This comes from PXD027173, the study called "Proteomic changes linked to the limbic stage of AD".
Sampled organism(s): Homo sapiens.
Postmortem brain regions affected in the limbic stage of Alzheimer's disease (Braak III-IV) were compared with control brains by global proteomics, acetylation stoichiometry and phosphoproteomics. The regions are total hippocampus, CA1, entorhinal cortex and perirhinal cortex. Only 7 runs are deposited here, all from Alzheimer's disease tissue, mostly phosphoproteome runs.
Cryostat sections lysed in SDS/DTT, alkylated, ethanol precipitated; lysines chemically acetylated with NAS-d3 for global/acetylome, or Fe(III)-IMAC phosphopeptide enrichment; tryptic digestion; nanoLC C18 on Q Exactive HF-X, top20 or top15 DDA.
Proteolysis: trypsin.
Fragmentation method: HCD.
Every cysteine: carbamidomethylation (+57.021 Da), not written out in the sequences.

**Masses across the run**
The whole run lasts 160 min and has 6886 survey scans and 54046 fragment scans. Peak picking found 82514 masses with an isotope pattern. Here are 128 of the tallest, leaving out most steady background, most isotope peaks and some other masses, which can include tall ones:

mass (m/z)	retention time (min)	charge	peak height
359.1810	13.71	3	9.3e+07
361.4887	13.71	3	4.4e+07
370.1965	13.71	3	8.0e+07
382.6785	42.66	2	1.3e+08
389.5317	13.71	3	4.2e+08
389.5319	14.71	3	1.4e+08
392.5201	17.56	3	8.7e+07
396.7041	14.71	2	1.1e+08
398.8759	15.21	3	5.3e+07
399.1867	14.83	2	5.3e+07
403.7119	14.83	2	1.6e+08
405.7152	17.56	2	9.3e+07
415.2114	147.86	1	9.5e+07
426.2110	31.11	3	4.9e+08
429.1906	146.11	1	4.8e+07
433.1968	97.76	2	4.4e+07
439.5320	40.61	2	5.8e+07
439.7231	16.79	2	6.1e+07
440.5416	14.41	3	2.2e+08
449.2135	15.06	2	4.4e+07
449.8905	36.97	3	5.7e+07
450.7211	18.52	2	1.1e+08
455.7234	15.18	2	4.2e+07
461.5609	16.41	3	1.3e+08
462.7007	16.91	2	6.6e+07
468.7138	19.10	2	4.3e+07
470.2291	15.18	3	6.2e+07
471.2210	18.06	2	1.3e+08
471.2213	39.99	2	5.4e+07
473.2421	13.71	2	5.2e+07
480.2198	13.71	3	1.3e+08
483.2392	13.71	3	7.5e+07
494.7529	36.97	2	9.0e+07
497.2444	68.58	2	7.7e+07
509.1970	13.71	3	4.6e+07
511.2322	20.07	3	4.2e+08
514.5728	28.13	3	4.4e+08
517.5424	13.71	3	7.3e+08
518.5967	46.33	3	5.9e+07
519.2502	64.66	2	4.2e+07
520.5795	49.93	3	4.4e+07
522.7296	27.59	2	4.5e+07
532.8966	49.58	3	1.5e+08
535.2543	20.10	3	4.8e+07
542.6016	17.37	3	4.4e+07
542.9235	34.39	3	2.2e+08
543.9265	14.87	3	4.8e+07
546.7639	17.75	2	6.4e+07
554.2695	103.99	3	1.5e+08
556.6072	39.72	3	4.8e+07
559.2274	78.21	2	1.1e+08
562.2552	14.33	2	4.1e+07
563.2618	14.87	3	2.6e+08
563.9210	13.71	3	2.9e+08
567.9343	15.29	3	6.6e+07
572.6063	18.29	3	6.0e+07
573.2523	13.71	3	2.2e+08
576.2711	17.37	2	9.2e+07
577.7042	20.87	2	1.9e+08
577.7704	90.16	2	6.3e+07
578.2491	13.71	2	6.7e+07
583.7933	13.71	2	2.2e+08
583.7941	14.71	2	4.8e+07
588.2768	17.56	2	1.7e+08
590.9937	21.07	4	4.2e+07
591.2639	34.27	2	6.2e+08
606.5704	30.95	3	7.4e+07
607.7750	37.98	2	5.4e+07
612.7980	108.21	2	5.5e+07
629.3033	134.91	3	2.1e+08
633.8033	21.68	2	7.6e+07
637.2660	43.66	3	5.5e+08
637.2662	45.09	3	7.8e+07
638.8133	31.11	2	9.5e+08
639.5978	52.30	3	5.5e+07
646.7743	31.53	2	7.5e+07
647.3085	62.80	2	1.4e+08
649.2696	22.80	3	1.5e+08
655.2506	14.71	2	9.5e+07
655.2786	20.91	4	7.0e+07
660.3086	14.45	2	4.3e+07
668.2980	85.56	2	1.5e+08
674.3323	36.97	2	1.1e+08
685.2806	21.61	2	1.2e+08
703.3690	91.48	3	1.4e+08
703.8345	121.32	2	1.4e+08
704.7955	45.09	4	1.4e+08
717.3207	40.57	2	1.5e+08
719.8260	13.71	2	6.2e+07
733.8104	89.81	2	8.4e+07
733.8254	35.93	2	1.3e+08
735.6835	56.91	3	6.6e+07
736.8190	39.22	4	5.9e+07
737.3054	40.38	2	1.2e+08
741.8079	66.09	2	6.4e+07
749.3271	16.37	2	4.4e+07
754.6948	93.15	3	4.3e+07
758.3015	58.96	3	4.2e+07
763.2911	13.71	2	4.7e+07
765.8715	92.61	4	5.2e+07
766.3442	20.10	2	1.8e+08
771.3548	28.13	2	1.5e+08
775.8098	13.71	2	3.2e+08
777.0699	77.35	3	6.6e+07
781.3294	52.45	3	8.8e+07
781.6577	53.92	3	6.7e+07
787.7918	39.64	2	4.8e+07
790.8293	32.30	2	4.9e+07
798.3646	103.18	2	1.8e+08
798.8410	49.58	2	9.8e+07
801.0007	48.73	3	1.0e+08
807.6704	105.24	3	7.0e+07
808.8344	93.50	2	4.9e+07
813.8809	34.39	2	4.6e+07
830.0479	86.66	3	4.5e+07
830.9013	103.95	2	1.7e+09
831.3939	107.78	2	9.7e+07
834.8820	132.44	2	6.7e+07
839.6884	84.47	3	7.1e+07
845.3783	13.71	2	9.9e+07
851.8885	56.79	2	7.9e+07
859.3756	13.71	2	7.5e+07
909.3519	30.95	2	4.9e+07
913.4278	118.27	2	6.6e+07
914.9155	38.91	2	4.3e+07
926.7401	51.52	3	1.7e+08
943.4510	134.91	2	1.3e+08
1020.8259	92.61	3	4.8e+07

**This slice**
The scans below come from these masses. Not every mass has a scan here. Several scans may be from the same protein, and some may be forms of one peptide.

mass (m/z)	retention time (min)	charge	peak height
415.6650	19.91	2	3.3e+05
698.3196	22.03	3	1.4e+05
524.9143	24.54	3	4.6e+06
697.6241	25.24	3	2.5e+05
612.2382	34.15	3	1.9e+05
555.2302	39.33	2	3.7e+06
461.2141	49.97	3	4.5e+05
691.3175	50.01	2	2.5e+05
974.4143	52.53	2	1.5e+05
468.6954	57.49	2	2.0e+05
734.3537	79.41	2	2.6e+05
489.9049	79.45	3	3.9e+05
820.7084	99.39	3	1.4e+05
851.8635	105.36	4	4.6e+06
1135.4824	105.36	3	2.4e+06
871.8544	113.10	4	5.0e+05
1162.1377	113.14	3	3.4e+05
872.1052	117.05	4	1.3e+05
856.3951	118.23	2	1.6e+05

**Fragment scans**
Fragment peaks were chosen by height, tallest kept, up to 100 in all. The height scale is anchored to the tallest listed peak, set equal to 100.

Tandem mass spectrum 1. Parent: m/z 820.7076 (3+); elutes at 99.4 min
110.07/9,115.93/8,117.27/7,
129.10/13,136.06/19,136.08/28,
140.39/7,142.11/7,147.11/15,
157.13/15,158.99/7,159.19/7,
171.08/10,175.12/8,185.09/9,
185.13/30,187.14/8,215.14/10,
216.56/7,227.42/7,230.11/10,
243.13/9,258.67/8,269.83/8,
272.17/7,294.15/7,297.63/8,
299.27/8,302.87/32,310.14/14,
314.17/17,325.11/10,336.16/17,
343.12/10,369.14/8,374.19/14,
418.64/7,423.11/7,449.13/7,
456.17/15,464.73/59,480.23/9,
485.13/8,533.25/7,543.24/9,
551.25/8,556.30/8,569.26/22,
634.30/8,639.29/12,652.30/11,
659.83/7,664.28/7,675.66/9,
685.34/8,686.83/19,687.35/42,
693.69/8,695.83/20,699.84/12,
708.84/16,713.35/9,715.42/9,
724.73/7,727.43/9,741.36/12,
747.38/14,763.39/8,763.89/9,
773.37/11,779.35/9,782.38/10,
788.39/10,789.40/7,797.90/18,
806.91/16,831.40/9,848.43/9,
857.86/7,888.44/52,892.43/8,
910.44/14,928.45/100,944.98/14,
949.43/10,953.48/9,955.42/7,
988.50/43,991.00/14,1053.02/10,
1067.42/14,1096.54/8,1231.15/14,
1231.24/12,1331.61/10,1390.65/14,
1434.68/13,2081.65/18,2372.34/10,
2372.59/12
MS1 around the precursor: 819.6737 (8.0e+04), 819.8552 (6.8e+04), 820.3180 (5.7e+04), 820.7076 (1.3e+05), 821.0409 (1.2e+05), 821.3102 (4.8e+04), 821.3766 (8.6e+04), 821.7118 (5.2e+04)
Assignment: TS[Phospho]SESIYSRPGSSIPGSPGHTIY (prob. 65%); T[Phospho]SSESIYSRPGSSIPGSPGHTIY (prob. 30%)
The doubt is over which residue is modified.
Protein: Actin-binding LIM protein 1 (ABLIM1, O14639)
Ions assigned for the leading candidate: {"110.07": "H immonium", "136.08": "Y immonium", "171.08": "b2-H3PO4", "464.73": "y9++", "485.13": "b4", "533.25": "int(PGSPGH)", "685.34": "y14++", "687.35": "y6", "763.39": "y15++", "763.89": "y15++ iso1", "797.90": "y16-H2O++", "806.91": "y16++", "831.40": "y8", "888.44": "y17++", "910.44": "y9-H2O", "928.45": "y9", "944.98": "y18++", "955.42": "b19-H2O++", "988.50": "y19++", "1053.02": "y20++", "1096.54": "y21++", "1434.68": "b14-H3PO4"}

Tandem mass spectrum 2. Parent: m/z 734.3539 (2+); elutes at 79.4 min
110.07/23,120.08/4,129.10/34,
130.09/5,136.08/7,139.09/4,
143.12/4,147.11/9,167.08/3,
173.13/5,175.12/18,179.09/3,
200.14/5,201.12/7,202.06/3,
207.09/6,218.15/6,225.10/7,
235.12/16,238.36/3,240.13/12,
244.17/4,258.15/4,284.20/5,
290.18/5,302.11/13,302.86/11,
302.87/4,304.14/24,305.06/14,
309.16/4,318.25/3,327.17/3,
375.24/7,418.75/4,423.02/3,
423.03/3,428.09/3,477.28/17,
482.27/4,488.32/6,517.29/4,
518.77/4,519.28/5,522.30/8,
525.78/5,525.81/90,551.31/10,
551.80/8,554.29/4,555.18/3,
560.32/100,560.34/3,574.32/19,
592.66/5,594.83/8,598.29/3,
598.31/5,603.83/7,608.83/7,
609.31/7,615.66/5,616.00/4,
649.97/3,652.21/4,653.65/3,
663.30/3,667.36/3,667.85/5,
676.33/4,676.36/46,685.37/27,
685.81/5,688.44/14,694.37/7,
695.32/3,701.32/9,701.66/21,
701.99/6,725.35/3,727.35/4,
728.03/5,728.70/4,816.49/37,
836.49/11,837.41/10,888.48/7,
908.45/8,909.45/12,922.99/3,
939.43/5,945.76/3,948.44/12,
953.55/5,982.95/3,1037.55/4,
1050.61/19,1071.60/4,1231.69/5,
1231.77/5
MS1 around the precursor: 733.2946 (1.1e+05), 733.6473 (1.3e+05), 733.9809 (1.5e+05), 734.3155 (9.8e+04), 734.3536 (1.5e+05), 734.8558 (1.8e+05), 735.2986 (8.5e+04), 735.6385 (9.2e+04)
Assignment: YSS[Phospho]PHQSLLSIR (prob. 99%)
Protein: Sodium channel protein type 1 subunit alpha (SCN1A, P35498)
Ions assigned: {"110.07": "H immonium", "136.08": "Y immonium", "173.13": "int(SL-CO)", "175.12": "y1", "201.12": "int(SL)", "235.12": "int(PH)", "375.24": "y3", "477.28": "y8++", "488.32": "y4", "517.29": "y9-NH3++", "525.81": "y9++", "560.32": "y10-H3PO4++", "598.31": "b11-H3PO4++", "603.83": "y11-H3PO4++", "609.31": "y10++", "652.21": "b5", "685.37": "parent-H3PO4++", "688.44": "y6", "725.35": "parent-H2O++", "816.49": "y7", "953.55": "y8", "1050.61": "y9"}

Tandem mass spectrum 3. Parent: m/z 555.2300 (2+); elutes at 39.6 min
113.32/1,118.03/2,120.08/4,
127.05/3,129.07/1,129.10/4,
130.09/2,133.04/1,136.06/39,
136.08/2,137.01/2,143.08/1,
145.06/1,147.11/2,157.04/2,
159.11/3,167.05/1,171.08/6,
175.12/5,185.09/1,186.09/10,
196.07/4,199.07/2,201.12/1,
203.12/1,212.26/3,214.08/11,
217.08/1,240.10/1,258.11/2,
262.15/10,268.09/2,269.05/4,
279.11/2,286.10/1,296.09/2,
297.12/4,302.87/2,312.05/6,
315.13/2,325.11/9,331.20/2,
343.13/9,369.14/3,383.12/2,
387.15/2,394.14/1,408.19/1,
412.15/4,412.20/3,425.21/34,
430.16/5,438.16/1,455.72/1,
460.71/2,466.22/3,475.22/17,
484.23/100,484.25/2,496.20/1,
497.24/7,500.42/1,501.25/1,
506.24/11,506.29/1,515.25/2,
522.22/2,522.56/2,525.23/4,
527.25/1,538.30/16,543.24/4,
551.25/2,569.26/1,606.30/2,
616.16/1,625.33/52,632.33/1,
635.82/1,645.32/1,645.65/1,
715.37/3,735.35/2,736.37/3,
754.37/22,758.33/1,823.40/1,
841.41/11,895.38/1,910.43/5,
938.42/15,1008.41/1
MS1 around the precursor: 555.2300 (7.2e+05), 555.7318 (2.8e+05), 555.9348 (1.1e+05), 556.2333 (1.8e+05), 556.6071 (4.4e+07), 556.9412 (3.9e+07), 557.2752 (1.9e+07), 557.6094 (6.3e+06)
Assignment: TS[Phospho]SESIYSR (prob. 98%)
Protein: Actin-binding LIM protein 1 (ABLIM1, O14639)
Ions assigned: {"136.08": "Y immonium", "171.08": "b2-H3PO4", "175.12": "y1", "258.11": "b3-H3PO4", "262.15": "y2", "269.05": "b2", "387.15": "b4-H3PO4", "408.19": "y3-NH3", "412.20": "y7-H2O++", "425.21": "y3", "455.72": "y8-H3PO4++", "506.24": "parent-H3PO4++", "538.30": "y4", "625.33": "y5", "736.37": "y6-H2O", "754.37": "y6", "823.40": "y7-H2O", "841.41": "y7", "910.43": "y8-H3PO4", "1008.41": "y8"}

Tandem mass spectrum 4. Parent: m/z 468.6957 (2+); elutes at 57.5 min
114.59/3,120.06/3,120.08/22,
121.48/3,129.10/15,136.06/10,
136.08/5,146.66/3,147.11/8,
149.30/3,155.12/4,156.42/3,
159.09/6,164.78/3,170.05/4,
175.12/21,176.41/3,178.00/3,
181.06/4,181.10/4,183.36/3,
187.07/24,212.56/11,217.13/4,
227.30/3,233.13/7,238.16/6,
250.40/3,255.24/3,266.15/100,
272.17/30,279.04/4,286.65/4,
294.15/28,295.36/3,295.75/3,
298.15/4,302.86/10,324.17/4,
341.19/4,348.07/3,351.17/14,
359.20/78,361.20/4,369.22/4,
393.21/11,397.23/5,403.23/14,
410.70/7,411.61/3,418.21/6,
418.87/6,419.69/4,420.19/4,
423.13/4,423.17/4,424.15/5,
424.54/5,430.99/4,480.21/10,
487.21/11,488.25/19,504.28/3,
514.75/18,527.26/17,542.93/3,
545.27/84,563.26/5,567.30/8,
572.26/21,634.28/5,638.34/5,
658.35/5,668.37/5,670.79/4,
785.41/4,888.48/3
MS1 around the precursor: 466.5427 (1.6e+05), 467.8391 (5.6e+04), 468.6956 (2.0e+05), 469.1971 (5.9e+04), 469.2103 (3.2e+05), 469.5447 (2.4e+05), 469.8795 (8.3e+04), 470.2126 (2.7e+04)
Assignment: [Gln->pyro-Glu]-QS[Phospho]LGESPR (prob. 99%)
Protein: Actin-binding LIM protein 1 (ABLIM1, O14639)
Ions assigned: {"175.12": "y1", "181.06": "b2-H3PO4", "272.17": "y2", "279.04": "b2", "294.15": "b3-H3PO4", "341.19": "y3-H2O", "351.17": "b4-H3PO4", "359.20": "y3", "480.21": "b5-H3PO4", "488.25": "y4", "527.26": "y5-H2O", "545.27": "y5", "658.35": "y6"}

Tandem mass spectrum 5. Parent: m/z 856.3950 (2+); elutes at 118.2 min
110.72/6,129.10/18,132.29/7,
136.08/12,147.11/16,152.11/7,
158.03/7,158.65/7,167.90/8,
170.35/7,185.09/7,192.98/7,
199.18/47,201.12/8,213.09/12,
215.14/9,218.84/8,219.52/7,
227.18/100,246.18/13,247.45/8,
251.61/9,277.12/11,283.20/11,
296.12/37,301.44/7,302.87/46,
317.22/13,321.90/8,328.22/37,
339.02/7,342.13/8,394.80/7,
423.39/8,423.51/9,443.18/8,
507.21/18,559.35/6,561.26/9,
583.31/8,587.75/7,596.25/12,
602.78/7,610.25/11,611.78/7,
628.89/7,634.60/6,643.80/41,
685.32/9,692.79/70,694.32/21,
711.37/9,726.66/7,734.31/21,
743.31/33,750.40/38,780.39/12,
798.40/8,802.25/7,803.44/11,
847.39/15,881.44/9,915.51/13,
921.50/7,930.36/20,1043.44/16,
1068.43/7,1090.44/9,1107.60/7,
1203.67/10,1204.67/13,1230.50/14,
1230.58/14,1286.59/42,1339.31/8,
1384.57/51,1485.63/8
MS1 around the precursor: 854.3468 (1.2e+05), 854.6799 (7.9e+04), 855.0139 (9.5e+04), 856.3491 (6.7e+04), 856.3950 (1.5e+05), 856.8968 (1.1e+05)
Assignment: LLTPDEIKQS[Phospho]PDEF (prob. 99%)
Protein: BTB/POZ domain-containing protein KCTD16 (KCTD16, Q68DU8)
Ions assigned: {"185.09": "int(PD-CO)", "199.18": "a2", "213.09": "int(PD)", "215.14": "int(LT)", "227.18": "b2", "277.12": "y2-H2O", "328.22": "b3", "342.13": "int(PDE)", "443.18": "int(TPDE)", "507.21": "y4", "583.31": "int(PDEIK)", "643.80": "y11-H3PO4++", "692.79": "y11++", "694.32": "y12-H3PO4++", "711.37": "int(PDEIKQ)", "734.31": "y12-H2O++", "743.31": "y12++", "847.39": "parent-H2O++", "930.36": "y7", "1043.44": "y8", "1107.60": "b10-H3PO4", "1204.67": "b11-H3PO4", "1286.59": "y11-H3PO4", "1384.57": "y11", "1485.63": "y12"}

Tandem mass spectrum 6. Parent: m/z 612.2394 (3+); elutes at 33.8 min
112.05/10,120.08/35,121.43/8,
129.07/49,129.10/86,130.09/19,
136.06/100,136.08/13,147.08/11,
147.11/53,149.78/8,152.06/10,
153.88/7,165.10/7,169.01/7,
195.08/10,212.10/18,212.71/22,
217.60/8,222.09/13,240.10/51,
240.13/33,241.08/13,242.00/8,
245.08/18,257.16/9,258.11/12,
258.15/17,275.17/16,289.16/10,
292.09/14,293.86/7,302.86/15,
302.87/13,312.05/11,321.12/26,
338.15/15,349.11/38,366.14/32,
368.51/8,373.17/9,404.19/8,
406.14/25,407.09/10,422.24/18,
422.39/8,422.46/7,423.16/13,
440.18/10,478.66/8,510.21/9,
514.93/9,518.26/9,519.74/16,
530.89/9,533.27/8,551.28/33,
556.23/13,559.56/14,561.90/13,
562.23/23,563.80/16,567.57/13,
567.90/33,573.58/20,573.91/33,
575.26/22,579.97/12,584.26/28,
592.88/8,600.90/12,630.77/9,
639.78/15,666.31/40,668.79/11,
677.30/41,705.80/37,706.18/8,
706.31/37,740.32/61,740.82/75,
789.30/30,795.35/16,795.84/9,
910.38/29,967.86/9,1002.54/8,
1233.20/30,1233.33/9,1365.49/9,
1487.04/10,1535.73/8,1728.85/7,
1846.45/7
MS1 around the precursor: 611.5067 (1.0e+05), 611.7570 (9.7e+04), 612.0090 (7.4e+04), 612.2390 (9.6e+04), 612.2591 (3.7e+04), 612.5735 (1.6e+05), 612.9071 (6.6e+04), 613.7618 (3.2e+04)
Assignment: EQS[Phospho]GGEEKDEDEFQK (prob. 99%)
Protein: Sodium channel protein type 1 subunit alpha (SCN1A, P35498)
Ions assigned: {"120.08": "F immonium", "129.10": "y1-H2O", "130.09": "y1-NH3", "147.11": "y1", "240.10": "b2-H2O", "241.08": "b2-NH3", "257.16": "y2-H2O", "258.11": "b2", "258.15": "y2-NH3", "275.17": "y2", "373.17": "int(EKD)", "407.09": "b3-H2O", "422.24": "y3", "519.74": "y8++", "533.27": "y4-H2O", "551.28": "y4", "575.26": "y9-H2O++", "584.26": "y9++", "639.78": "y10-H2O++", "666.31": "y5", "677.30": "y11++", "705.80": "y12++", "706.31": "y12++ iso1", "740.32": "y13-H3PO4++", "740.82": "y13-H3PO4++ iso1", "789.30": "y13++", "795.35": "y6", "910.38": "y7"}

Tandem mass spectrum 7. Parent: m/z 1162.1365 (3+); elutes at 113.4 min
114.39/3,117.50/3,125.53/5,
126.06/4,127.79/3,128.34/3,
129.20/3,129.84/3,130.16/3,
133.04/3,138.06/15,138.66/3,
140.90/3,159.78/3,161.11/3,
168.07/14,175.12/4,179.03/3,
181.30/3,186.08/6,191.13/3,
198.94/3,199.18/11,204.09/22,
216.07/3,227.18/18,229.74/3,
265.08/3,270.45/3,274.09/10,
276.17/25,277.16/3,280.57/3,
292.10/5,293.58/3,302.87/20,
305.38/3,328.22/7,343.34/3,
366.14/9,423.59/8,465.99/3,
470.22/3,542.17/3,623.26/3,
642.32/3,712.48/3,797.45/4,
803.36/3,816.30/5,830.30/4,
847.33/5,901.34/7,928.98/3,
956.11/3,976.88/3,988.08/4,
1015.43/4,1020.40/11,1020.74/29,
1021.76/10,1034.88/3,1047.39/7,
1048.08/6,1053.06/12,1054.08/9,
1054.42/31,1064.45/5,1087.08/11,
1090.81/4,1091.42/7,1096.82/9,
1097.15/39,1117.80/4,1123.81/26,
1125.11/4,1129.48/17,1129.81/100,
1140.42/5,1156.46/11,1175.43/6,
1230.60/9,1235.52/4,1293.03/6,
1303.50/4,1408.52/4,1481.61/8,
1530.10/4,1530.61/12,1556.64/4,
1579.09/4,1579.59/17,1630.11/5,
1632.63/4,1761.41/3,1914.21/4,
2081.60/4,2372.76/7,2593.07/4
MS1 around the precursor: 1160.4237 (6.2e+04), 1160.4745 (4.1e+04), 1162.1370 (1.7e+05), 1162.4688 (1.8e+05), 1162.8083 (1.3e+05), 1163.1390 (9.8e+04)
Relative to scan 5, this peptide measures about 1772.61 Da heavier. Shared peaks include that scan's b2 and b3. Moved by the same mass, divided by the ion's charge: that scan's y11++ to 1579.09 (y26++ here).
Assignment: LLTPDEIKQS[Phospho]PDEFCHSDFEDASQGS[Phospho]DTR (prob. 50%); LLTPDEIKQS[Phospho]PDEFCHSDFEDAS[Phospho]QGSDTR (prob. 40%)
The doubt is over which residue is modified.
Protein: BTB/POZ domain-containing protein KCTD16 (KCTD16, Q68DU8)
Ions assigned for the leading candidate: {"175.12": "y1", "199.18": "a2", "227.18": "b2", "276.17": "y2", "328.22": "b3", "803.36": "y8-H3PO4", "816.30": "y14++", "830.30": "y7", "847.33": "y15-H3PO4++", "901.34": "y8", "1053.06": "y26+++", "1091.42": "y19-H3PO4++", "1129.48": "parent-H3PO4+++", "1140.42": "y19++", "1156.46": "parent-NH3+++", "1408.52": "y23++", "1530.10": "y26-H3PO4++", "1530.61": "y26-H3PO4++ iso1", "1579.09": "y26++"}

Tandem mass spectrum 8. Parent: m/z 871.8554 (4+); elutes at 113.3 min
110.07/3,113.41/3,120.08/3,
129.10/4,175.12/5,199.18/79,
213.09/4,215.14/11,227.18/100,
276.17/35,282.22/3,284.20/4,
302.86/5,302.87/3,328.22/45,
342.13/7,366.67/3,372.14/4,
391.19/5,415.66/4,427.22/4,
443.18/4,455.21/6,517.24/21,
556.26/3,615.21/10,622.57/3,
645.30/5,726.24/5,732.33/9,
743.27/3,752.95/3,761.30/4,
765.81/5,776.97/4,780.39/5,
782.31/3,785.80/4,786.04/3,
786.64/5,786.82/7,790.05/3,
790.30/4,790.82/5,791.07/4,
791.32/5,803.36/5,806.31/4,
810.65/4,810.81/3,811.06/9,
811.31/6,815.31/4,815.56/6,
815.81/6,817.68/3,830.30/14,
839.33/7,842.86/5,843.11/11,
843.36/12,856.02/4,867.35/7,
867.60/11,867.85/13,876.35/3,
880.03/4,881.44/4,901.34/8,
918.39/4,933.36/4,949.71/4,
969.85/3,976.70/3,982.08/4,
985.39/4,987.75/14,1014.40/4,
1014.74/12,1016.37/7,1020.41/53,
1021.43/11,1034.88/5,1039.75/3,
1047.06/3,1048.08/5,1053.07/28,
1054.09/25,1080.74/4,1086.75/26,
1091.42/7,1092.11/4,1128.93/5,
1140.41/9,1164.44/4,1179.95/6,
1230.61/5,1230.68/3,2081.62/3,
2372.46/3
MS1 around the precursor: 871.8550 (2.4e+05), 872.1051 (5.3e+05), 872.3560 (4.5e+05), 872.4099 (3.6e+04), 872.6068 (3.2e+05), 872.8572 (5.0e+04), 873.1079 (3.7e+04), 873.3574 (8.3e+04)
Assignment: LLTPDEIKQS[Phospho]PDEFCHSDFEDASQGS[Phospho]DTR (prob. 90%)
Protein: BTB/POZ domain-containing protein KCTD16 (KCTD16, Q68DU8)
Ions assigned: {"110.07": "H immonium", "120.08": "F immonium", "175.12": "y1", "199.18": "a2", "213.09": "int(PD)", "215.14": "int(LT)", "227.18": "b2", "276.17": "y2", "328.22": "b3", "342.13": "int(PDE)", "366.67": "y7-H3PO4++", "372.14": "y6++", "391.19": "y3", "415.66": "y7++", "427.22": "int(LTPD)", "443.18": "int(TPDE)", "455.21": "int(PDEI)", "517.24": "y5-H3PO4", "615.21": "y5", "645.30": "y6-H3PO4", "726.24": "y6-NH3", "732.33": "y7-H3PO4", "743.27": "y6", "790.05": "y26++++", "790.30": "y26++++ iso1", "803.36": "y8-H3PO4", "815.31": "y27++++", "815.56": "y27++++ iso1", "815.81": "y27++++ iso2", "830.30": "y7", "867.35": "parent-H2O++++", "867.60": "parent-NH3++++", "867.85": "parent-NH3++++ iso1", "901.34": "y8", "918.39": "y9-H3PO4", "969.85": "y16++", "985.39": "y17-H3PO4++", "1016.37": "y9", "1053.07": "y26+++", "1086.75": "y27+++", "1091.42": "y19-H3PO4++", "1140.41": "y19++"}

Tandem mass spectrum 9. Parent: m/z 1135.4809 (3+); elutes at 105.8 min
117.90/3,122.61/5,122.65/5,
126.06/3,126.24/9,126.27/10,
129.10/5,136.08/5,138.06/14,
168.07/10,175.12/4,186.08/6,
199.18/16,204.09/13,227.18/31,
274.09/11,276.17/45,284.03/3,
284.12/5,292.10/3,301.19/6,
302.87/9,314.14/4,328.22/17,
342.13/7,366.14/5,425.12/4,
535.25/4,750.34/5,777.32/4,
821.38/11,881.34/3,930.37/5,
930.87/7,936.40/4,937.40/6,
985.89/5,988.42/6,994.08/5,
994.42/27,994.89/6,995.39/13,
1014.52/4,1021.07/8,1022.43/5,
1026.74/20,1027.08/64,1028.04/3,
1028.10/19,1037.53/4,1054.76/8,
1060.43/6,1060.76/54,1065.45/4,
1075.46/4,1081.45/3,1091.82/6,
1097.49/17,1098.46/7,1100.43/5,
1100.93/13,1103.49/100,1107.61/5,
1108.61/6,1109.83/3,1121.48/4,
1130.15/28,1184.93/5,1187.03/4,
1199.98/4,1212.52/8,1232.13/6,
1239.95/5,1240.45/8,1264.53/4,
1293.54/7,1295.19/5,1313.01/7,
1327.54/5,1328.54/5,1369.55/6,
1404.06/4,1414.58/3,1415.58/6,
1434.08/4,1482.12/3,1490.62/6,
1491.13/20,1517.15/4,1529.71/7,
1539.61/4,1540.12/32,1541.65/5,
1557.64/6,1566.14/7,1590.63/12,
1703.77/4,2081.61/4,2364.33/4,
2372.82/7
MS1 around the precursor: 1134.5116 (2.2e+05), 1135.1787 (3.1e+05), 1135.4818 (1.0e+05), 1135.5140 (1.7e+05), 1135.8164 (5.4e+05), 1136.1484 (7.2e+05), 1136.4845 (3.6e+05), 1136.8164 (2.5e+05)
Against scan 8, the neutral mass is about 79.97 Da lighter. The peaks in common include scan 8's b2, b3, y1 and y2. Shifted by that mass, divided by the ion's charge: that scan's y5 to 535.25, y7 to 750.34, y8 to 821.38, y9 to 936.40, y19++ to 1100.43.
Assignment: LLTPDEIKQS[Phospho]PDEFCHSDFEDASQGSDTR (prob. 90%)
Protein: BTB/POZ domain-containing protein KCTD16 (KCTD16, Q68DU8)
Ions assigned: {"175.12": "y1", "199.18": "a2", "227.18": "b2", "276.17": "y2", "328.22": "b3", "535.25": "y5", "750.34": "y7", "821.38": "y8", "936.40": "y9", "1065.45": "y10", "1100.43": "y19++", "1100.93": "y19++ iso1", "1107.61": "b10-H3PO4", "1108.61": "b10-H3PO4 iso1", "1212.52": "y11", "1327.54": "y12", "1328.54": "y12 iso1", "1414.58": "y13"}

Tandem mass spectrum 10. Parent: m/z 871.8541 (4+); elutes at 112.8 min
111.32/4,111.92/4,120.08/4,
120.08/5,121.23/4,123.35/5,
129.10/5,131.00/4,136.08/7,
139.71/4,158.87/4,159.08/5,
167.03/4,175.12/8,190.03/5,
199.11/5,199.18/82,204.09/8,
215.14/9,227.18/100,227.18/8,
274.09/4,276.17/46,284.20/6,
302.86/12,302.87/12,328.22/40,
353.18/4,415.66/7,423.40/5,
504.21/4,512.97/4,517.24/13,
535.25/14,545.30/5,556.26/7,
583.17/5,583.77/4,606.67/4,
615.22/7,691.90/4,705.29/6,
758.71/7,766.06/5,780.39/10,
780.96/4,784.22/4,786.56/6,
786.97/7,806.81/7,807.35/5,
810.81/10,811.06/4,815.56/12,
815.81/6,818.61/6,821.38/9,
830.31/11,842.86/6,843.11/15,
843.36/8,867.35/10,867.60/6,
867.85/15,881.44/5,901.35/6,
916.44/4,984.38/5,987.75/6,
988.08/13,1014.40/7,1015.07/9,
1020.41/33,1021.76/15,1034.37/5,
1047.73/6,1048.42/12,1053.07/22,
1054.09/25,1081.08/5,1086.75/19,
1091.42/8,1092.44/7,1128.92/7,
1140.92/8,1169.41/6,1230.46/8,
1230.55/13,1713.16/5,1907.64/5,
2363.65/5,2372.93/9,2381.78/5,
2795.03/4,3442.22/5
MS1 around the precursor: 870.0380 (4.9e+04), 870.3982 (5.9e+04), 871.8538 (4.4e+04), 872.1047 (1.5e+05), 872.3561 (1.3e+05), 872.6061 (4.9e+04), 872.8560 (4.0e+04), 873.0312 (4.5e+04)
Same precursor as scan 8. Shared peaks include scan 8's y1, y2, y5, y7, y7++, y8, y26+++ and y27+++.
Assignment: LLTPDEIKQS[Phospho]PDEFCHSDFEDASQGS[Phospho]DTR (prob. 55%); LLTPDEIKQS[Phospho]PDEFCHSDFEDAS[Phospho]QGSDTR (prob. 30%)
The doubt is over which residue is modified.
Protein: BTB/POZ domain-containing protein KCTD16 (KCTD16, Q68DU8)
Ions assigned for the leading candidate: {"120.08": "F immonium", "159.08": "int(AS)", "175.12": "y1", "199.11": "int(TP)", "199.18": "a2", "215.14": "int(LT)", "227.18": "b2", "276.17": "y2", "328.22": "b3", "415.66": "y7++", "517.24": "y5-H3PO4", "615.22": "y5", "830.31": "y7", "867.35": "parent-H2O++++", "867.60": "parent-NH3++++", "867.85": "parent-NH3++++ iso1", "901.35": "y8", "1034.37": "y17++", "1053.07": "y26+++", "1086.75": "y27+++", "1091.42": "y19-H3PO4++"}

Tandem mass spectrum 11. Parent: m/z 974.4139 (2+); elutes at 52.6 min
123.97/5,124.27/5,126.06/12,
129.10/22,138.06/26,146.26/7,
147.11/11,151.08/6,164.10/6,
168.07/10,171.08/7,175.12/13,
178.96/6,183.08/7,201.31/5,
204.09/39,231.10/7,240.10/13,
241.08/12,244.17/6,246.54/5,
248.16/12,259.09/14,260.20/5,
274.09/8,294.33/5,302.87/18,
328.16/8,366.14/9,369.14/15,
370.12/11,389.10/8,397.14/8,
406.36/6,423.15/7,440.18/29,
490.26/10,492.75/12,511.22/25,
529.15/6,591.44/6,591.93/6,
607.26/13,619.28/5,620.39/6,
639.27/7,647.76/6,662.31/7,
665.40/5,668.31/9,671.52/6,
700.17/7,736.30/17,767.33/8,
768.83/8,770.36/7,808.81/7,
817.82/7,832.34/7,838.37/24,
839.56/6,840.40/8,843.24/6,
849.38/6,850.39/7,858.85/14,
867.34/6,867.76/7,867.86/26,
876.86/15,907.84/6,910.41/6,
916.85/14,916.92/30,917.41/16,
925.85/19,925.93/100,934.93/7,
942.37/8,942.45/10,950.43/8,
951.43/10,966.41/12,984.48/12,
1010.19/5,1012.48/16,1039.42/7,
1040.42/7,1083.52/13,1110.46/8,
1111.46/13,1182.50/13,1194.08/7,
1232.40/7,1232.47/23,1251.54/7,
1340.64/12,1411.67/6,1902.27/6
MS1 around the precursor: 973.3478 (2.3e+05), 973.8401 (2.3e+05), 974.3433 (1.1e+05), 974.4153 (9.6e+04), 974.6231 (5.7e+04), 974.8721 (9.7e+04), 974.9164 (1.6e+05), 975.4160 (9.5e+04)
Assignment: [Gln->pyro-Glu]-QQEAAQQAATATASEHS[Phospho]R (prob. 60%); [Gln->pyro-Glu]-QQEAAQQAATATAS[Phospho]EHSR (prob. 35%)
The doubt is over which residue is modified.
Protein: Sodium channel protein type 1 subunit alpha (SCN1A, P35498)
Ions assigned for the leading candidate: {"175.12": "y1", "240.10": "b2", "369.14": "b3", "423.15": "b4-NH3", "440.18": "b4", "511.22": "b5", "639.27": "b6", "668.31": "y6-H3PO4", "767.33": "b7", "838.37": "b8", "840.40": "y8-H3PO4", "867.34": "y7", "1012.48": "y10-H3PO4", "1039.42": "y9", "1040.42": "y9 iso1", "1083.52": "y11-H3PO4", "1110.46": "y10"}

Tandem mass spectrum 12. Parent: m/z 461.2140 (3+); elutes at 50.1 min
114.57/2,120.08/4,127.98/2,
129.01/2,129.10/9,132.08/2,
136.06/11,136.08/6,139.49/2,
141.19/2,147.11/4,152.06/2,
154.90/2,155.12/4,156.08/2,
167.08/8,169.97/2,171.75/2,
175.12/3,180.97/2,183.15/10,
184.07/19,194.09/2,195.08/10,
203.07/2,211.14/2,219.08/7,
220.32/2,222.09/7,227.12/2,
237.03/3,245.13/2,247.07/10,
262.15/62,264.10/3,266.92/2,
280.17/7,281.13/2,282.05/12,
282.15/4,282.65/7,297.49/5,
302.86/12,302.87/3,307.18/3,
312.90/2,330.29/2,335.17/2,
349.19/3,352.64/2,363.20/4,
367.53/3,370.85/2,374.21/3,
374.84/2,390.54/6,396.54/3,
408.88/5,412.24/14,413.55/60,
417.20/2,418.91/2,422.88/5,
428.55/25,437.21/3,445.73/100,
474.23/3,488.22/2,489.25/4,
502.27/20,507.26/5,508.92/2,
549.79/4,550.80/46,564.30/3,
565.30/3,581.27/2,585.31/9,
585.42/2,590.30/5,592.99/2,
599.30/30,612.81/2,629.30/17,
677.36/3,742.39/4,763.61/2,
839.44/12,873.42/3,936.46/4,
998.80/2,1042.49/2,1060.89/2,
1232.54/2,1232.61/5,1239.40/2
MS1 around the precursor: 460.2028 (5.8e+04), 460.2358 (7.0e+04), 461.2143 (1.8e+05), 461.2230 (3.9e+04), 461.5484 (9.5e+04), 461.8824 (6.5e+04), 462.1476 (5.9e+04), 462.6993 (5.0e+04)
Assignment: NS[Phospho]PLPYRPDSR (prob. 99%)
Protein: Actin-binding LIM protein 1 (ABLIM1, O14639)
Ions assigned: {"136.08": "Y immonium", "175.12": "y1", "183.15": "int(PL-CO)", "184.07": "b2-H3PO4", "203.07": "int(DS)", "211.14": "int(PL)", "245.13": "y2-NH3", "262.15": "y2", "281.13": "b3-H3PO4", "282.05": "b2", "367.53": "y9+++", "374.21": "int(LPY)", "428.55": "parent-H3PO4+++", "437.21": "y7-NH3++", "445.73": "y7++", "474.23": "y4", "502.27": "y8++", "550.80": "y9++", "585.31": "y10-H3PO4++", "629.30": "int(PYRPD)", "873.42": "y7-NH3"}

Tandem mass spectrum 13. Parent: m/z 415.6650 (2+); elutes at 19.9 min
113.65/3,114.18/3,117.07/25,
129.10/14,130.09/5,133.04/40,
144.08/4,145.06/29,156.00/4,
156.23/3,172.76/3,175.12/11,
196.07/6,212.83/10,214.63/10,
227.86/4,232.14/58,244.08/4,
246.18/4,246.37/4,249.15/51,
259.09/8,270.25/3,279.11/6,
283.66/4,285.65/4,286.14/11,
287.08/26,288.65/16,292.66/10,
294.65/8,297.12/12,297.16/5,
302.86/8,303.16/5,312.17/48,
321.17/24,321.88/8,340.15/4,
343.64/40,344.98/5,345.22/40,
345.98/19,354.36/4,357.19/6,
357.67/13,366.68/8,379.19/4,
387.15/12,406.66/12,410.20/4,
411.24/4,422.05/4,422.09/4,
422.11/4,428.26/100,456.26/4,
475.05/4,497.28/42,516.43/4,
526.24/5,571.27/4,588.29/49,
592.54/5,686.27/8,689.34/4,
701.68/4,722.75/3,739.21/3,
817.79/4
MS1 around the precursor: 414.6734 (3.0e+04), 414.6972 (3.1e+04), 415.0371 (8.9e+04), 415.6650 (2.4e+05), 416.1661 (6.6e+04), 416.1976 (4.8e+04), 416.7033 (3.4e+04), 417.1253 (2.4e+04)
Assignment: GSCT[Phospho]LGR (prob. 98%)
Protein: BTB/POZ domain-containing protein KCTD16 (KCTD16, Q68DU8)
Ions assigned: {"117.07": "a2", "133.04": "C(cam) immonium", "145.06": "b2", "175.12": "y1", "214.63": "y4-H3PO4++", "232.14": "y2", "287.08": "b3-H2O", "294.65": "y5-H3PO4++", "343.64": "y5++", "345.22": "y3", "366.68": "parent-H3PO4++", "387.15": "y6++", "406.66": "parent-H2O++", "428.26": "y4-H3PO4", "526.24": "y4", "588.29": "y5-H3PO4", "686.27": "y5"}

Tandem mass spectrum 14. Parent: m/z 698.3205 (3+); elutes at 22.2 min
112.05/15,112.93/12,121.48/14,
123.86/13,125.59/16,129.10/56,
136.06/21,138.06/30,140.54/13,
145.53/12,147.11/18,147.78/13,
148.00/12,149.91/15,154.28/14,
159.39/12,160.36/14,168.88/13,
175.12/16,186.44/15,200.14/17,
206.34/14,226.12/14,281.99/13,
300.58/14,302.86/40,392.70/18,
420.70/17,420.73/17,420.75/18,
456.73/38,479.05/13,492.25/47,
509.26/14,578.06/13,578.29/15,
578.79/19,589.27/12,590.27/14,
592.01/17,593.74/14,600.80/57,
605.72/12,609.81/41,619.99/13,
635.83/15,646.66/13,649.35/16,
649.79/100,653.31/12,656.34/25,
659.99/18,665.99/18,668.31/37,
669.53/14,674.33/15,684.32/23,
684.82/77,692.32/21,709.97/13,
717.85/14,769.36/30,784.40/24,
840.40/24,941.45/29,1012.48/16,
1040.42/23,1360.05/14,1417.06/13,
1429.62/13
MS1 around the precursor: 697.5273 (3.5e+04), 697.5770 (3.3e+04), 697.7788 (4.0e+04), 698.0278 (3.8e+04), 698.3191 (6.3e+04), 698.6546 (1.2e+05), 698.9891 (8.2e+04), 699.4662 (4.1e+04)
Assignment: KQQEAAQQAATATAS[Phospho]EHSR (prob. 75%); KQQEAAQQAATATASEHS[Phospho]R (prob. 20%)
The doubt is over which residue is modified.
Protein: Sodium channel protein type 1 subunit alpha (SCN1A, P35498)
Ions assigned for the leading candidate: {"175.12": "y1", "392.70": "b7++", "420.70": "y8-H3PO4++", "456.73": "b8++", "492.25": "b9++", "578.29": "b11++", "578.79": "b11++ iso1", "656.34": "b6", "668.31": "y6-H3PO4", "692.32": "parent-H2O+++", "769.36": "y7-H3PO4", "784.40": "b7", "840.40": "y8-H3PO4", "941.45": "y9-H3PO4", "1012.48": "y10-H3PO4"}

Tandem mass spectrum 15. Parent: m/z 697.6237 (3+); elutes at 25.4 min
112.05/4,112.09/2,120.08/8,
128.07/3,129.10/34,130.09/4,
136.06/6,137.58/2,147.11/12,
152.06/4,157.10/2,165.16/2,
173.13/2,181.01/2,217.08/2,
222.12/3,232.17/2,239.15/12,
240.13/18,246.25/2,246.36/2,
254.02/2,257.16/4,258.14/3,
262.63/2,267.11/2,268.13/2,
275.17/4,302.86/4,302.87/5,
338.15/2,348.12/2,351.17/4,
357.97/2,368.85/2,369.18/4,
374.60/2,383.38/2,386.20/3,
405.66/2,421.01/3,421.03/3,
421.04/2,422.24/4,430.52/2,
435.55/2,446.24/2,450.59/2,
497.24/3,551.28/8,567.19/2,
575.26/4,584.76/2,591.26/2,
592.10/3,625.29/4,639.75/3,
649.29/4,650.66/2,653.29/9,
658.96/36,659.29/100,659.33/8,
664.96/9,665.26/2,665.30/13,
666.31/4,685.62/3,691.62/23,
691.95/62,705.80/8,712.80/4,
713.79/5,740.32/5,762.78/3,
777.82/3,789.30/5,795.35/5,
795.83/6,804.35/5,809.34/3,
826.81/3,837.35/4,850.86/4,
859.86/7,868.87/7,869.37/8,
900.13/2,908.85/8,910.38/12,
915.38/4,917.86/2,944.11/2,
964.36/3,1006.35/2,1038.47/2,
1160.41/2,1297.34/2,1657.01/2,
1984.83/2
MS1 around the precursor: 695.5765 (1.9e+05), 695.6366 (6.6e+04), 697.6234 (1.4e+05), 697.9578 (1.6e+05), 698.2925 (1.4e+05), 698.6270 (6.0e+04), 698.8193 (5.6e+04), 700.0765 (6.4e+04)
Compared with scan 6, the neutral mass is about 256.15 Da heavier. The peaks in common include that scan's y2, y3, y4, y5, y6, y7, y12++ and y13++.
Assignment: QKEQS[Phospho]GGEEKDEDEFQK (prob. 99%)
Protein: Sodium channel protein type 1 subunit alpha (SCN1A, P35498)
Ions assigned: {"120.08": "F immonium", "129.10": "y1-H2O", "130.09": "y1-NH3", "147.11": "y1", "239.15": "b2-H2O", "240.13": "b2-NH3", "257.16": "b2", "258.14": "y2-NH3", "275.17": "y2", "369.18": "b3-NH3", "386.20": "b3", "422.24": "y3", "497.24": "b4-NH3", "551.28": "y4", "575.26": "y9-H2O++", "649.29": "y5-NH3", "664.96": "parent-H3PO4+++", "665.30": "parent-H3PO4+++ iso1", "666.31": "y5", "691.62": "parent-H2O+++", "691.95": "parent-NH3+++", "705.80": "y12++", "740.32": "y13-H3PO4++", "789.30": "y13++", "795.35": "y6", "804.35": "y14-H3PO4++", "826.81": "b14-NH3++", "859.86": "b15-H3PO4++", "868.87": "y15-H3PO4++", "869.37": "y15-H3PO4++ iso1", "908.85": "b15++", "910.38": "y7", "917.86": "y15++", "964.36": "b16-NH3++", "1038.47": "y8"}

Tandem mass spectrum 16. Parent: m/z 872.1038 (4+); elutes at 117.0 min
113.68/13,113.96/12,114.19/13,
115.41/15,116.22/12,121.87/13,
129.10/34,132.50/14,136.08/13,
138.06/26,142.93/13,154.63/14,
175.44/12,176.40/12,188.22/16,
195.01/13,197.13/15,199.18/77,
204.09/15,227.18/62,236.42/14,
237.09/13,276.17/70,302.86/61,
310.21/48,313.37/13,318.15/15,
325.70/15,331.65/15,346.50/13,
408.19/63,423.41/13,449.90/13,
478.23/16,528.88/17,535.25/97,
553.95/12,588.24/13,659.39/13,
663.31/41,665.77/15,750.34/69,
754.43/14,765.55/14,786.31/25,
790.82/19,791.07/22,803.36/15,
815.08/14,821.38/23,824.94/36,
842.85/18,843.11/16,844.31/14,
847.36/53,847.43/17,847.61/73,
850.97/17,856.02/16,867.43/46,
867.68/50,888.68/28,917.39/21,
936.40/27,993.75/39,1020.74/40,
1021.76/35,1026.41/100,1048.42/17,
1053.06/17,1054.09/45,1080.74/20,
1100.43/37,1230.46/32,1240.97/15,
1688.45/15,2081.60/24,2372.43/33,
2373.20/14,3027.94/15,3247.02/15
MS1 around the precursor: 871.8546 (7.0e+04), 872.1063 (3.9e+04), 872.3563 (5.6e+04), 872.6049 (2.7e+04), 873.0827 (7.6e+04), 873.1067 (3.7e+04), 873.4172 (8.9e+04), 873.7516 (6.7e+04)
Assignment: LLT[Phospho]PDEIKQS[Phospho]PDEFCHSDFEDASQGSDTR selected as M+1 (prob. 85%)
Protein: BTB/POZ domain-containing protein KCTD16 (KCTD16, Q68DU8)
Ions assigned: {"199.18": "a2", "227.18": "b2", "276.17": "y2", "310.21": "b3-H3PO4", "408.19": "b3", "478.23": "y4", "535.25": "y5", "663.31": "y6", "750.34": "y7", "821.38": "y8", "847.36": "parent-H3PO4++++", "847.61": "parent-H3PO4++++ iso1", "888.68": "b21+++", "936.40": "y9", "1026.41": "y26+++", "1048.42": "y10-NH3", "1100.43": "y19++"}

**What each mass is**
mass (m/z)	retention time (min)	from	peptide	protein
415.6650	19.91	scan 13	GSCT[Phospho]LGR	KCTD16
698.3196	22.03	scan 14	KQQEAAQQAATATAS[Phospho]EHSR (site uncertain)	SCN1A
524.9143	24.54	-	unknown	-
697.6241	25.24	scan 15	QKEQS[Phospho]GGEEKDEDEFQK	SCN1A
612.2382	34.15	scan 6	EQS[Phospho]GGEEKDEDEFQK	SCN1A
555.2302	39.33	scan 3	TS[Phospho]SESIYSR	ABLIM1
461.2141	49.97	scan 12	NS[Phospho]PLPYRPDSR	ABLIM1
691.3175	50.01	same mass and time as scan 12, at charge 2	NS[Phospho]PLPYRPDSR	ABLIM1
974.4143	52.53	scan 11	[Gln->pyro-Glu]-QQEAAQQAATATASEHS[Phospho]R (site uncertain)	SCN1A
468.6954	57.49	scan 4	[Gln->pyro-Glu]-QS[Phospho]LGESPR	ABLIM1
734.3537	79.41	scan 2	YSS[Phospho]PHQSLLSIR	SCN1A
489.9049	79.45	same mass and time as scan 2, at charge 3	YSS[Phospho]PHQSLLSIR	SCN1A
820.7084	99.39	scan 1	TS[Phospho]SESIYSRPGSSIPGSPGHTIY (site uncertain)	ABLIM1
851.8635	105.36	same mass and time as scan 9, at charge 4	LLTPDEIKQS[Phospho]PDEFCHSDFEDASQGSDTR	KCTD16
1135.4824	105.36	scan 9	LLTPDEIKQS[Phospho]PDEFCHSDFEDASQGSDTR	KCTD16
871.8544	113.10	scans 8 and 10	LLTPDEIKQS[Phospho]PDEFCHSDFEDASQGS[Phospho]DTR	KCTD16
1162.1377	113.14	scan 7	LLTPDEIKQS[Phospho]PDEFCHSDFEDASQGS[Phospho]DTR (site uncertain)	KCTD16
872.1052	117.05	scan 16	LLT[Phospho]PDEIKQS[Phospho]PDEFCHSDFEDASQGSDTR selected as M+1	KCTD16
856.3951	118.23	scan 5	LLTPDEIKQS[Phospho]PDEF	KCTD16

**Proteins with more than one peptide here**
- Scans 1, 3, 4 and 12: 4 peptides of Actin-binding LIM protein 1 (ABLIM1, O14639). These scans cover residues 351-373, 421-428 and 489-499 of its 778 residues.
- Scans 2, 6, 11, 14 and 15: 5 peptides of Sodium channel protein type 1 subunit alpha (SCN1A, P35498). These scans cover residues 453-471, 506-522 and 549-560 of its 2009 residues.
- Scans 5, 7, 8, 9, 10, 13 and 16: 3 peptides of BTB/POZ domain-containing protein KCTD16 (KCTD16, Q68DU8). These scans cover residues 121-149 and 172-178 of its 428 residues.